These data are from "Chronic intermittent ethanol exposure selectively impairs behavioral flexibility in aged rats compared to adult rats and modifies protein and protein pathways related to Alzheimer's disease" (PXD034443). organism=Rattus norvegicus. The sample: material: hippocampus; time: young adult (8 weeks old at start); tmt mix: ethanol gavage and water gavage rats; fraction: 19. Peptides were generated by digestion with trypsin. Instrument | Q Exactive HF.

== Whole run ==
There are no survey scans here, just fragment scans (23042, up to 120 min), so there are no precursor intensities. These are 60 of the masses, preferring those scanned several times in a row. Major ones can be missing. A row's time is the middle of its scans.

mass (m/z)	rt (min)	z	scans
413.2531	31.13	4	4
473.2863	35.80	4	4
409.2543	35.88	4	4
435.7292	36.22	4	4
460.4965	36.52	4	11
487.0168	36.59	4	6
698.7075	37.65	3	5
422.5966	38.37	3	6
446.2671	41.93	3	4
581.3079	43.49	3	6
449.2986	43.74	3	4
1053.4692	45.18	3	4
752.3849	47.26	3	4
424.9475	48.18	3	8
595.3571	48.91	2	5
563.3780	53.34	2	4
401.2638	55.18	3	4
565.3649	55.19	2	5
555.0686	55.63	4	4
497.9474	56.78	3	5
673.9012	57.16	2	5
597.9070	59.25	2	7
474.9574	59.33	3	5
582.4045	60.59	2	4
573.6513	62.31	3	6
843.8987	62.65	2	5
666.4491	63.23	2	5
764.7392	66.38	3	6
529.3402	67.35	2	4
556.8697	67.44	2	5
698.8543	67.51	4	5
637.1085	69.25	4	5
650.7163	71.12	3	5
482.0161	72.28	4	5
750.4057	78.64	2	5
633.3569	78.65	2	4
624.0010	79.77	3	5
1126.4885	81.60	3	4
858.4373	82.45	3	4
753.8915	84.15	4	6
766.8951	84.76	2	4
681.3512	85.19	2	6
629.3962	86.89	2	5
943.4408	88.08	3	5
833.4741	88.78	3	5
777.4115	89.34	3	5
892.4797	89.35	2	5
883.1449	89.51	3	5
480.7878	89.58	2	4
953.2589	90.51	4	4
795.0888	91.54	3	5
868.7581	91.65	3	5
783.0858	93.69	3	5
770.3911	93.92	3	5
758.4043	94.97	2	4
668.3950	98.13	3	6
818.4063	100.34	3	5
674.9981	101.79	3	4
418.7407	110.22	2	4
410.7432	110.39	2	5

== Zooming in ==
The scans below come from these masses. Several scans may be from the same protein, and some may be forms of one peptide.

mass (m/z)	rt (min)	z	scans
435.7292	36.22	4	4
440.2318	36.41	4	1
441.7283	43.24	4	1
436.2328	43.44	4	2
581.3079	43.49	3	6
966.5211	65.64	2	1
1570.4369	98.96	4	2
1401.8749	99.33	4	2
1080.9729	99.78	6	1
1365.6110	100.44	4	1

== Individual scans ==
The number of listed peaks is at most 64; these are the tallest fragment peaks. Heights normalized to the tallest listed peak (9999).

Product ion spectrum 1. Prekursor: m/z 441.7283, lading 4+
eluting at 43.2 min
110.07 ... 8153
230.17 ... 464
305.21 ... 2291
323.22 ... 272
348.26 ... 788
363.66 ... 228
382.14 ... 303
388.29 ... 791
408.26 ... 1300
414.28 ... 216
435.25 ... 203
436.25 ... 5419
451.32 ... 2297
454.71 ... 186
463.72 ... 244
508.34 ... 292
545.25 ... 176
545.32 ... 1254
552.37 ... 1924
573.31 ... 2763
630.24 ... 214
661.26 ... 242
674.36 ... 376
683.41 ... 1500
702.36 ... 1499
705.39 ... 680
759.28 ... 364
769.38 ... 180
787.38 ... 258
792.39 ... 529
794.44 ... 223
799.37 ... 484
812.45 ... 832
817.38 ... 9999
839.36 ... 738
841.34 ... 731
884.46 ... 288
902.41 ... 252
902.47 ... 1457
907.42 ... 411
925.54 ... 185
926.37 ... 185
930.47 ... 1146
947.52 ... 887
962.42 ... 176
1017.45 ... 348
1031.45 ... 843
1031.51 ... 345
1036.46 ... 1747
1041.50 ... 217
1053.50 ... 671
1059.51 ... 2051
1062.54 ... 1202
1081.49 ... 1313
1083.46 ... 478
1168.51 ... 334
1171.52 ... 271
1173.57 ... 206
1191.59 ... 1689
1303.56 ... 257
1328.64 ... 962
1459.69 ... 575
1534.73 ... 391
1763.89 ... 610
Peptide candidates:
* [TMTpro]-MHEDIEMTK[TMTpro] + a sodium ion in place of a proton (+21.982 Da) (site open): probable
Protein: Excitatory amino acid transporter 2 (Slc1a2, P31596)
Labelled peaks: y1 +K[TMTpro] at 451.32, y2 +T at 552.37, y3 +M at 683.41, y5 +IE[Cation:Na] at 947.52, y6 +D at 1062.54, y7 +E at 1191.59, y8 +H at 1328.64, b1 +[TMTpro]-M at 436.25, b2 +H at 573.31, b3 +E at 702.36, b4 +D at 817.38, b5 +I at 930.47, b6 +E[Cation:Na] at 1081.49, y7-H2O at 1173.57, b4-H2O at 799.37, a1 at 408.26, a2 at 545.32, a3 at 674.36, a5 at 902.47, a6 at 1053.50, precursor at 1763.89, internal-HED at 382.14, Imm-H at 110.07, intact tag at 305.21

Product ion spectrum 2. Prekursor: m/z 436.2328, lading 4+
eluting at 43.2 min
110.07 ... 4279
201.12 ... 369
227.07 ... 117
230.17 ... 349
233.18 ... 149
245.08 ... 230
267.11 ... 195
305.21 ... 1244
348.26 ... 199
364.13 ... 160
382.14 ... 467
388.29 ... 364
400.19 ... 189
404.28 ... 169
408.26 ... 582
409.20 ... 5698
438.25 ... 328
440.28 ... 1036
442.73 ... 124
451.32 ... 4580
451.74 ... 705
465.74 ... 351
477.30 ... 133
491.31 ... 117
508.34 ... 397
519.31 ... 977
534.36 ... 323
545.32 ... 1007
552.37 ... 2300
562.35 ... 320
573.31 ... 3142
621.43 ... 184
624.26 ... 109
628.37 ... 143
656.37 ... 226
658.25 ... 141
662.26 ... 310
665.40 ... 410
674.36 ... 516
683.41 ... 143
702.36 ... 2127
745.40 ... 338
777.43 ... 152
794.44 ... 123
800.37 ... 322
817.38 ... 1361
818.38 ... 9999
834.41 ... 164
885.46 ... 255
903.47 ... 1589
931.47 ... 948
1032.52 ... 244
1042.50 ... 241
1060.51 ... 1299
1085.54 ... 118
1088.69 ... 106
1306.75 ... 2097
Against scan 1, the neutral mass is about 21.98 Da lighter. Shared peaks include scan 1's b2, b3, b4, y1, y2 and y3.
Peptide candidates:
* [TMTpro]-MHEDIEMTK[TMTpro]: secure
Protein: Excitatory amino acid transporter 2 (Slc1a2, P31596)
Labelled peaks: y1 +K[TMTpro] at 451.32, y2 +T at 552.37, y3 +M at 683.41, b2 +[TMTpro]-MH at 573.31, b3 +E at 702.36, b4 +D at 817.38, b4^2 at 409.20, b5^2 +I at 465.74, y2-H2O at 534.36, y3-H2O at 665.40, y4-H2O at 794.44, b4-H2O^2 at 400.19, a1 at 408.26, a2 at 545.32, a3 at 674.36, internal-ED-H2O at 227.07, internal-ED at 245.08, internal-HE at 267.11, internal-HED-H2O at 364.13, internal-HED at 382.14, Imm-H at 110.07, intact tag at 305.21

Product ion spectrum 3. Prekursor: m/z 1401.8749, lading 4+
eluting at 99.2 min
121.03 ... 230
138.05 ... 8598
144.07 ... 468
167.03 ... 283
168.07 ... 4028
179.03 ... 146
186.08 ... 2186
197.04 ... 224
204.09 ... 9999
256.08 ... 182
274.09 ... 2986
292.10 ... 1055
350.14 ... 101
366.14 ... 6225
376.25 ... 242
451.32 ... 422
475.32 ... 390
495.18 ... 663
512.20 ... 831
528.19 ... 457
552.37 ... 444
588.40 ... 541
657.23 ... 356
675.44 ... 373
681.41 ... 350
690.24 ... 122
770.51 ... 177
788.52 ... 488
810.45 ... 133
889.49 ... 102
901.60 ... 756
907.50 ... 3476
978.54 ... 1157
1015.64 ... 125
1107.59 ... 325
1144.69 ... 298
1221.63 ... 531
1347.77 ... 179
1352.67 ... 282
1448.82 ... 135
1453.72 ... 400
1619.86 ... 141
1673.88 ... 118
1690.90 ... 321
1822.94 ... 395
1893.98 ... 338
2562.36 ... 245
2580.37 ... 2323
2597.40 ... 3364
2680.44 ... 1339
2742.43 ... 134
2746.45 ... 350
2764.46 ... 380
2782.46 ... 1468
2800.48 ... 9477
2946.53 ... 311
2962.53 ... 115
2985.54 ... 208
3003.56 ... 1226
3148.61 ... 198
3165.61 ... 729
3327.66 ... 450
Peptide candidates:
* [TMTpro]-AVISLLN[Glycan:HexNAc5Hex6Fuc1NeuAc3]ETMNEAPEETK[TMTpro]: probable
Protein: Excitatory amino acid transporter 2 (Slc1a2, P31596)
Labelled peaks: y1 +K[TMTpro] at 451.32, y2 +T at 552.37, y3 +E at 681.41, y4 +E at 810.45, y5 +P at 907.50, y6 +A at 978.54, y7 +E at 1107.59, y8 +N at 1221.63, y9 +M at 1352.67, y10 +T at 1453.72, b1 +[TMTpro]-A at 376.25, b2 +V at 475.32, b3 +I at 588.40, b4 +S at 675.44, b5 +L at 788.52, b6 +L at 901.60, b7 +N at 1015.64, b8 +E at 1144.69, b12 at 1619.86, b13 +A at 1690.90, y5-H2O at 889.49, b5-H2O at 770.51, b13-NH3 at 1673.88, oxonium HexNAc fragment at 138.05, oxonium HexNAc fragment at 144.07, oxonium HexNAc-2H2O at 168.07, oxonium HexNAc-H2O at 186.08, oxonium HexNAc at 204.09, oxonium NeuAc-H2O at 274.09, oxonium NeuAc at 292.10, oxonium HexHexNAc at 366.14, oxonium HexHexNAcFuc at 512.20, oxonium Hex2HexNAc at 528.19, oxonium HexHexNAcNeuAc at 657.23, Y0 at 2597.40, Y1 at 2800.48, Y1+Fuc at 2946.53, Y2 at 3003.56, Y3 at 3165.61, Y4 at 3327.66

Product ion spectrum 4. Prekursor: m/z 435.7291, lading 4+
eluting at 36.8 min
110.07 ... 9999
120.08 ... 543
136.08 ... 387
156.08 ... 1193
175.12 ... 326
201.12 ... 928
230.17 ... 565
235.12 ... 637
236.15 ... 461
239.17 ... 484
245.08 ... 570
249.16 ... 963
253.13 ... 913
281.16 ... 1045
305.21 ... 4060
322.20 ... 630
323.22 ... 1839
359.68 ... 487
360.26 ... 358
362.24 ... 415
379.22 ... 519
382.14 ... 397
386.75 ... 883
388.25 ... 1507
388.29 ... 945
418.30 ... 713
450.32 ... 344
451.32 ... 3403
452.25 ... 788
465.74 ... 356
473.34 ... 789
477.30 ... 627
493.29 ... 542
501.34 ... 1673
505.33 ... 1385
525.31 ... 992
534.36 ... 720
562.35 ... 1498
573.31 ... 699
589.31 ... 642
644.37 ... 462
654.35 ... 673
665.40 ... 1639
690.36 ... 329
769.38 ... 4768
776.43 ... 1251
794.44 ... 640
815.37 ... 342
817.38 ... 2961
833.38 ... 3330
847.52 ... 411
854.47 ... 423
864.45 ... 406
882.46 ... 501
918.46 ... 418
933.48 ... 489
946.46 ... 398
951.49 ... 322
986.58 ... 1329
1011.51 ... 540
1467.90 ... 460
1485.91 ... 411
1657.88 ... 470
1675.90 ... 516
Peptide candidates:
* [TMTpro]-M[Oxidation]HEDIEMT[Dehydrated]K[TMTpro]: probable
Protein: Excitatory amino acid transporter 2 (Slc1a2, P31596)
Labelled peaks: y1 +K[TMTpro] at 451.32, y2 +T[Dehydrated] at 534.36, y3 +M at 665.40, y4 +E at 794.44, b1 +[TMTpro]-M[Oxidation] at 452.25, b2 +H at 589.31, b3^2 +E at 359.68, b4 +D at 833.38, b5 +I at 946.46, y4-H2O at 776.43, b2-CH4SO at 525.31, b3-CH4SO at 654.35, b4-CH4SO at 769.38, b4-H2O at 815.37, b5-CH4SO at 882.46, b6-CH4SO at 1011.51, a3 at 690.36, a5 at 918.46, internal-HED at 382.14, Imm-H at 110.07, intact tag at 305.21

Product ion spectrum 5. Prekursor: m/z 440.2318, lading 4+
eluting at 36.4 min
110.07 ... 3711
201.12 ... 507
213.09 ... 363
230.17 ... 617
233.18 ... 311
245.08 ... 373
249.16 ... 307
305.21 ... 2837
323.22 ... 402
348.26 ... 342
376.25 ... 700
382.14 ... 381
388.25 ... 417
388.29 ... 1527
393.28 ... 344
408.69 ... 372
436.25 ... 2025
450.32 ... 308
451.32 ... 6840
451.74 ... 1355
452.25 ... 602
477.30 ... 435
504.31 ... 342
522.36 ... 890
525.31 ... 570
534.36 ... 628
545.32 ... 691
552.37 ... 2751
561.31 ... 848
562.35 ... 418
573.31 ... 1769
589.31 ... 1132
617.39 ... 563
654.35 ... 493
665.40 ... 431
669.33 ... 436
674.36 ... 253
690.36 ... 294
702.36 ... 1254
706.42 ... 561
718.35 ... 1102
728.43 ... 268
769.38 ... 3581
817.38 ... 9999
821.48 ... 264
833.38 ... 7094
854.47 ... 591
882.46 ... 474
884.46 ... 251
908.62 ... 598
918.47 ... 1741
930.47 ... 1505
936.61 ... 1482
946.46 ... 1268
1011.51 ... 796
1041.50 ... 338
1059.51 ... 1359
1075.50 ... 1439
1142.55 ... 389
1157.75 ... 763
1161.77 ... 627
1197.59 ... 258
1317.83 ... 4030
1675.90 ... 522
Relative to scan 2, the neutral mass is about 16.00 Da heavier. The peaks in common include scan 2's b2, b3, b4, y1 and y2.
Peptide candidates:
* [TMTpro]-MHEDIEM[Oxidation]TK[TMTpro]: probable
* [TMTpro]-M[Oxidation]HEDIEMTK[TMTpro]: outside chance
The peaks do not settle the modification site.
Protein: Excitatory amino acid transporter 2 (Slc1a2, P31596)
Labelled peaks (best match): y1 +K[TMTpro] at 451.32, y2 +T at 552.37, b1 +[TMTpro]-M at 436.25, b2 +H at 573.31, b3 +E at 702.36, b4 +D at 817.38, b5 +I at 930.47, b6 +E at 1059.51, y2-H2O at 534.36, b6-H2O at 1041.50, b7-CH4SO at 1142.55, a2 at 545.32, a3 at 674.36, internal-ED at 245.08, internal-HED at 382.14, Imm-H at 110.07, intact tag at 305.21

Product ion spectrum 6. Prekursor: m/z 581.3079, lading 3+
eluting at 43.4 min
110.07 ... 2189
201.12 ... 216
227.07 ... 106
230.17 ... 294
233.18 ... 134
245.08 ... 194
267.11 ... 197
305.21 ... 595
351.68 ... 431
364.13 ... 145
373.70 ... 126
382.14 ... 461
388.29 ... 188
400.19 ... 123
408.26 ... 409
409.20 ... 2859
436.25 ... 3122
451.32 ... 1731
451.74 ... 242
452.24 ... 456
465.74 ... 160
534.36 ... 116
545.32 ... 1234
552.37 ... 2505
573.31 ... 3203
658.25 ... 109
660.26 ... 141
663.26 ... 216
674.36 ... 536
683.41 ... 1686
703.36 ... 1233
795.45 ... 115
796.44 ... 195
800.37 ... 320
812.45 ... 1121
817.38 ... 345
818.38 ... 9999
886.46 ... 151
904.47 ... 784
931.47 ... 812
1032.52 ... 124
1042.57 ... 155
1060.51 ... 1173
Same neutral mass as scan 2, in a different charge state and at about the same time. Recurring here: scan 2's b2, b4, b4^2, b5^2, y1, y2 and y3.
Peptide candidates:
* [TMTpro]-MHEDIEMTK[TMTpro]: secure
Protein: Excitatory amino acid transporter 2 (Slc1a2, P31596)
Labelled peaks: y1 +K[TMTpro] at 451.32, y2 +T at 552.37, y3 +M at 683.41, y4 +E at 812.45, b1 +[TMTpro]-M at 436.25, b2 +H at 573.31, b3^2 +E at 351.68, b4 +D at 817.38, b4^2 at 409.20, b5^2 +I at 465.74, y2-H2O at 534.36, b4-H2O^2 at 400.19, a1 at 408.26, a2 at 545.32, a3 at 674.36, internal-ED-H2O at 227.07, internal-ED at 245.08, internal-HE at 267.11, internal-HED-H2O at 364.13, internal-HED at 382.14, Imm-H at 110.07, intact tag at 305.21

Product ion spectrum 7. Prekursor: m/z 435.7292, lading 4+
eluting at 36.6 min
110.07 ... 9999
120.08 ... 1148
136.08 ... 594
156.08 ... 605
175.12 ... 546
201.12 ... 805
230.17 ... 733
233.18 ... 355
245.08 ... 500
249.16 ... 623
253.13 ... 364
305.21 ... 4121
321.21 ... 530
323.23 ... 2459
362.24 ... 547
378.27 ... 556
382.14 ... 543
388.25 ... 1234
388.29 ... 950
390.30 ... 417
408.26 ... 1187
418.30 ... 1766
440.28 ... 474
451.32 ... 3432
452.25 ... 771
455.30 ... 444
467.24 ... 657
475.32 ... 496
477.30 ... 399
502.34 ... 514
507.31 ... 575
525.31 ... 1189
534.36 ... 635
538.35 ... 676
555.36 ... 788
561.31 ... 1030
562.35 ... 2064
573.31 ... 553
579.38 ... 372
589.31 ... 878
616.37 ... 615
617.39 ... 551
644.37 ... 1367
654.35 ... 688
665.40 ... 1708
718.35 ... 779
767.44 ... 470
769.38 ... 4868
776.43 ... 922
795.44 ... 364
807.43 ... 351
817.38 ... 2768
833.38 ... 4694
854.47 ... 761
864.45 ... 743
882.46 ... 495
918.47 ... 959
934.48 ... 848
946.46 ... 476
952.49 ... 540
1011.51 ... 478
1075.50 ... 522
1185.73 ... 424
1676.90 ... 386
The same precursor as scan 4 and at about the same time. Shared peaks include that scan's b1, b2, b4, b5, y1, y2 and y3.
Peptide candidates:
* [TMTpro]-M[Oxidation]HEDIEMT[Dehydrated]K[TMTpro]: probable
Protein: Excitatory amino acid transporter 2 (Slc1a2, P31596)
Labelled peaks: y1 +K[TMTpro] at 451.32, y2 +T[Dehydrated] at 534.36, y3 +M at 665.40, b1 +[TMTpro]-M[Oxidation] at 452.25, b2 +H at 589.31, b3 +E at 718.35, b4 +D at 833.38, b5 +I at 946.46, b6 +E at 1075.50, y4-H2O at 776.43, b2-CH4SO at 525.31, b3-CH4SO at 654.35, b4-CH4SO at 769.38, b5-CH4SO at 882.46, b6-CH4SO at 1011.51, a2 at 561.31, a5 at 918.47, internal-HED at 382.14, Imm-H at 110.07, intact tag at 305.21

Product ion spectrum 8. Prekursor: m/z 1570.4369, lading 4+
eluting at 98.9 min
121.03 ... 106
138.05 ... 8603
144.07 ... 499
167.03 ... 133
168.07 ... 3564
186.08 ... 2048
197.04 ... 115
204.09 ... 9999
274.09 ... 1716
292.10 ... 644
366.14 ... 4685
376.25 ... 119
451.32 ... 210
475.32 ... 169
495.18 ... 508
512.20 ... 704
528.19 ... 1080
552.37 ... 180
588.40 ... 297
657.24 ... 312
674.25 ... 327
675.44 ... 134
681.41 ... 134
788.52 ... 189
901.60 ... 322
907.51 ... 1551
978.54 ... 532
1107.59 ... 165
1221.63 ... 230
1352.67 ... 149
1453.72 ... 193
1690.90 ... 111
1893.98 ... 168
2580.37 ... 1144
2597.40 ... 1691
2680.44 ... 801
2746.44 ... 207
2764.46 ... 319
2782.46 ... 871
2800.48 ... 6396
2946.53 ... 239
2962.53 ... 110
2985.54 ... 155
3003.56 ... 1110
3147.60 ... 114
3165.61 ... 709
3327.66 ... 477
Peptide candidates:
* [TMTpro]-AVISLLNETMNEAPEETK[TMTpro] plus an N-glycan near 3680 Da; its composition is open, taking the precursor as the M+1 isotope peak: probable
Protein: Excitatory amino acid transporter 2 (Slc1a2, P31596)
Labelled peaks: y1 +K[TMTpro] at 451.32, y2 +T at 552.37, y3 +E at 681.41, y5 +PE at 907.51, y6 +A at 978.54, y7 +E at 1107.59, y8 +N at 1221.63, y9 +M at 1352.67, y10 +T at 1453.72, b1 +[TMTpro]-A at 376.25, b2 +V at 475.32, b3 +I at 588.40, b4 +S at 675.44, b5 +L at 788.52, b6 +L at 901.60, b13 at 1690.90, oxonium HexNAc fragment at 138.05, oxonium HexNAc fragment at 144.07, oxonium HexNAc-2H2O at 168.07, oxonium HexNAc-H2O at 186.08, oxonium HexNAc at 204.09, oxonium NeuAc-H2O at 274.09, oxonium NeuAc at 292.10, oxonium HexHexNAc at 366.14, oxonium HexHexNAcFuc at 512.20, oxonium Hex2HexNAc at 528.19, oxonium HexHexNAcNeuAc at 657.24, Y0 at 2597.40, Y1 at 2800.48, Y1+Fuc at 2946.53, Y2 at 3003.56, Y3 at 3165.61, Y4 at 3327.66

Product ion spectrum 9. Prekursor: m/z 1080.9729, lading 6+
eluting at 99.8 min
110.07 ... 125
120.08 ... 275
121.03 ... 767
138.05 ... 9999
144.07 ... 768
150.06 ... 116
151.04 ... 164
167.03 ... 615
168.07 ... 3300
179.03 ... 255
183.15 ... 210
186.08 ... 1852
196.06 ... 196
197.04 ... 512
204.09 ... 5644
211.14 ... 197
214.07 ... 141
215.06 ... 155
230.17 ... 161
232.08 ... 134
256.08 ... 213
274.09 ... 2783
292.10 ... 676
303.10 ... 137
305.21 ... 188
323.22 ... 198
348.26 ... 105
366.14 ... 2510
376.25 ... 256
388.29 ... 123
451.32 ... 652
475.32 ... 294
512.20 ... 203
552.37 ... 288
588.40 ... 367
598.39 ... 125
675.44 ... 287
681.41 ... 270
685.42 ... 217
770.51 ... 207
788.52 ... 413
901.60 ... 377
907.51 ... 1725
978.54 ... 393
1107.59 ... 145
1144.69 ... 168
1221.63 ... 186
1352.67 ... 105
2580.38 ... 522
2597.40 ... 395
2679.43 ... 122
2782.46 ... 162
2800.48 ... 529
Peptide candidates:
* [TMTpro]-AVISLLNETMNEAPEETK[TMTpro], glycosylated (about 3883 Da of glycan, composition uncertain): probable
Protein: Excitatory amino acid transporter 2 (Slc1a2, P31596)
Labelled peaks: y1 +K[TMTpro] at 451.32, y2 +T at 552.37, y3 +E at 681.41, y5 +PE at 907.51, y6 +A at 978.54, y7 +E at 1107.59, y8 +N at 1221.63, y9 +M at 1352.67, b1 +[TMTpro]-A at 376.25, b2 +V at 475.32, b3 +I at 588.40, b4 +S at 675.44, b5 +L at 788.52, b6 +L at 901.60, b8 +NE at 1144.69, b5-H2O at 770.51, a1 at 348.26, oxonium HexNAc fragment at 138.05, oxonium HexNAc fragment at 144.07, oxonium HexNAc-2H2O at 168.07, oxonium HexNAc-H2O at 186.08, oxonium HexNAc at 204.09, oxonium NeuAc-H2O at 274.09, oxonium NeuAc at 292.10, oxonium HexHexNAc at 366.14, oxonium HexHexNAcFuc at 512.20, Y0 at 2597.40, Y1 at 2800.48, intact tag at 305.21

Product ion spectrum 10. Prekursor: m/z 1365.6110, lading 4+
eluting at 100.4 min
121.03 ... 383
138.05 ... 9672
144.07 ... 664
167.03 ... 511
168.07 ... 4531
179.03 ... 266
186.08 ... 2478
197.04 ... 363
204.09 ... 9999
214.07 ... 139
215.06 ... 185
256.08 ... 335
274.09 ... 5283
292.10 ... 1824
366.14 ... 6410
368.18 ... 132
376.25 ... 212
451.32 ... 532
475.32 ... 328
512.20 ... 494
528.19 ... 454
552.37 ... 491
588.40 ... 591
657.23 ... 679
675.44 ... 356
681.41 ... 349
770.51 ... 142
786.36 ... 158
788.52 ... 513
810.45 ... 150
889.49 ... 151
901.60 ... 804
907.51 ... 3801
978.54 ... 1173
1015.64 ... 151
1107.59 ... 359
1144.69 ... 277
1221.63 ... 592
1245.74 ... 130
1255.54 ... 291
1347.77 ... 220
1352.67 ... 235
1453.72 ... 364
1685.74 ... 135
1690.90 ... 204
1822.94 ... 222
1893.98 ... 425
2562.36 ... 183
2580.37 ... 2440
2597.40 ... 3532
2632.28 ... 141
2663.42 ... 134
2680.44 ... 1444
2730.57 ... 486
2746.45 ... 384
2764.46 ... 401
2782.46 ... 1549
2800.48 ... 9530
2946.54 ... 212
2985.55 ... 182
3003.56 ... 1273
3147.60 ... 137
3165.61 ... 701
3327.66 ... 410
Peptide candidates:
* [TMTpro]-AVISLLNETMNEAPEETK[TMTpro] carrying about 2862 Da of N-glycan of unsettled composition: probable
Protein: Excitatory amino acid transporter 2 (Slc1a2, P31596)
Labelled peaks: y1 +K[TMTpro] at 451.32, y2 +T at 552.37, y3 +E at 681.41, y4 +E at 810.45, y5 +P at 907.51, y6 +A at 978.54, y7 +E at 1107.59, y8 +N at 1221.63, y9 +M at 1352.67, y10 +T at 1453.72, b1 +[TMTpro]-A at 376.25, b2 +V at 475.32, b3 +I at 588.40, b4 +S at 675.44, b5 +L at 788.52, b6 +L at 901.60, b7 +N at 1015.64, b8 +E at 1144.69, b9 +T at 1245.74, b13 at 1690.90, y5-H2O at 889.49, b5-H2O at 770.51, oxonium HexNAc fragment at 138.05, oxonium HexNAc fragment at 144.07, oxonium HexNAc-2H2O at 168.07, oxonium HexNAc-H2O at 186.08, oxonium HexNAc at 204.09, oxonium NeuAc-H2O at 274.09, oxonium NeuAc at 292.10, oxonium HexHexNAc at 366.14, oxonium HexHexNAcFuc at 512.20, oxonium Hex2HexNAc at 528.19, oxonium HexHexNAcNeuAc at 657.23, Y0 at 2597.40, Y1 at 2800.48, Y1+Fuc at 2946.54, Y2 at 3003.56, Y3 at 3165.61, Y4 at 3327.66

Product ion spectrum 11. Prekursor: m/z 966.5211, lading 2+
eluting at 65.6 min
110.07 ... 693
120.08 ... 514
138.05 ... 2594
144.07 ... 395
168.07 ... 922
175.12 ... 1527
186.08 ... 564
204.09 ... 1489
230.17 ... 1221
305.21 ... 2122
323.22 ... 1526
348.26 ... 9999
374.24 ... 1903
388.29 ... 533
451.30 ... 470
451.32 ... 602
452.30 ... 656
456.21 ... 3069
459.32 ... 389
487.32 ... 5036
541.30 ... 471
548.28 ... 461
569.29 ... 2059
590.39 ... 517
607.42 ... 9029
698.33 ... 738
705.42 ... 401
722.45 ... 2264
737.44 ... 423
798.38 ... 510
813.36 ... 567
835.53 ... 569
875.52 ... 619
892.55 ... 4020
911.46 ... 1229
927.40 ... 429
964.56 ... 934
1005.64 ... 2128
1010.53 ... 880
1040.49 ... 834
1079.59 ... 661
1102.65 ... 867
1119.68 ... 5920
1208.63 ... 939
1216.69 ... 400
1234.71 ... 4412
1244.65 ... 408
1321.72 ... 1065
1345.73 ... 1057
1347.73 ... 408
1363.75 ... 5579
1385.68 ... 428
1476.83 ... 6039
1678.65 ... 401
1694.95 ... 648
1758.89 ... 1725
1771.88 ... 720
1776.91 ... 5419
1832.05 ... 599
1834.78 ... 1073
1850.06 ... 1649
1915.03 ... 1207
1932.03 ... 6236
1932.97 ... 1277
Peptide candidates:
* [TMTpro]-C[Trioxidation]LEDNLGIDK[TMTpro]R: probable
Protein: Excitatory amino acid transporter 2 (Slc1a2, P31596)
Labelled peaks: y1 +R at 175.12, y2 +K[TMTpro] at 607.42, y3 +D at 722.45, y4 +I at 835.53, y5 +G at 892.55, y6 +L at 1005.64, y7 +N at 1119.68, y8 +D at 1234.71, y9 +E at 1363.75, y10 +L at 1476.83, b1 +[TMTpro]-C[Trioxidation] at 456.21, b2 +L at 569.29, b3 +E at 698.33, b4 +D at 813.36, b5 +N at 927.40, b6 +L at 1040.49, y2-NH3 at 590.39, y3-NH3 at 705.42, y5-NH3 at 875.52, y7-NH3 at 1102.65, y8-H2O at 1216.69, y9-H2O at 1345.73, a2 at 541.30, precursor at 1932.03, intact tag at 305.21

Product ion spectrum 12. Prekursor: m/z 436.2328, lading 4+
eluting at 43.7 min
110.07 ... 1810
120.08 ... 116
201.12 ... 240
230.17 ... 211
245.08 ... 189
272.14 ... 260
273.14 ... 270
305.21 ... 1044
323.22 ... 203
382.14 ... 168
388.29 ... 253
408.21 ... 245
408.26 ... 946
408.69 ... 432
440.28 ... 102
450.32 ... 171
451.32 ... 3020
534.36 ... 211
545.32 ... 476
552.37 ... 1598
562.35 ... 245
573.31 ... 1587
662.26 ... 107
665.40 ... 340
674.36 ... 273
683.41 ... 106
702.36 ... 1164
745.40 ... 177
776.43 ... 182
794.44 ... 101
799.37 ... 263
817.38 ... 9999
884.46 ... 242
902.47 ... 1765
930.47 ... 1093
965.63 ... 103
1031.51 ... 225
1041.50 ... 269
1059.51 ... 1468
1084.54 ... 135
The same precursor as scan 2. Recurring here: scan 2's b2, b3, b4, y1, y2 and y3.
Peptide candidates:
* [TMTpro]-MHEDIEMTK[TMTpro]: secure
Protein: Excitatory amino acid transporter 2 (Slc1a2, P31596)
Labelled peaks: y1 +K[TMTpro] at 451.32, y2 +T at 552.37, y3 +M at 683.41, b2 +[TMTpro]-MH at 573.31, b3 +E at 702.36, b4 +D at 817.38, b5 +I at 930.47, b6 +E at 1059.51, y2-H2O at 534.36, y3-H2O at 665.40, y4-H2O at 794.44, b4-H2O at 799.37, b6-H2O at 1041.50, a1 at 408.26, a2 at 545.32, a3 at 674.36, a5 at 902.47, a6 at 1031.51, internal-ED at 245.08, internal-HED at 382.14, Imm-H at 110.07, intact tag at 305.21

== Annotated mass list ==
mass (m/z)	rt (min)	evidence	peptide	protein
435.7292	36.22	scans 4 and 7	[TMTpro]-M[Oxidation]HEDIEMT[Dehydrated]K[TMTpro]	Slc1a2
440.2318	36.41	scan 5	[TMTpro]-MHEDIEM[Oxidation]TK[TMTpro] (site uncertain)	Slc1a2
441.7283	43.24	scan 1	[TMTpro]-MHEDIEMTK[TMTpro] with a sodium ion in place of a proton (+21.982 Da); the site is not settled	Slc1a2
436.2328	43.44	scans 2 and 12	[TMTpro]-MHEDIEMTK[TMTpro]	Slc1a2
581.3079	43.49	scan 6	[TMTpro]-MHEDIEMTK[TMTpro]	Slc1a2
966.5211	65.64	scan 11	[TMTpro]-C[Trioxidation]LEDNLGIDK[TMTpro]R	Slc1a2
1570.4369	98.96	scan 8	[TMTpro]-AVISLLNETMNEAPEETK[TMTpro] plus an N-glycan near 3680 Da; its composition is open, taking the precursor as the M+1 isotope peak	Slc1a2
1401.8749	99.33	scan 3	[TMTpro]-AVISLLN[Glycan:HexNAc5Hex6Fuc1NeuAc3]ETMNEAPEETK[TMTpro]	Slc1a2
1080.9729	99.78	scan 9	[TMTpro]-AVISLLNETMNEAPEETK[TMTpro], glycosylated (about 3883 Da of glycan, composition uncertain)	Slc1a2
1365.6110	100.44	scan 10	[TMTpro]-AVISLLNETMNEAPEETK[TMTpro], glycosylated (about 2862 Da of glycan, composition uncertain)	Slc1a2

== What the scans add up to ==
- Scans 1, 2, 3, 4, 5, 6, 7, 8, 9, 10, 11 and 12: 3 peptides of Excitatory amino acid transporter 2 (Slc1a2, P31596). These scans cover residues 209-226, 373-383 and 509-517 of its 573 residues.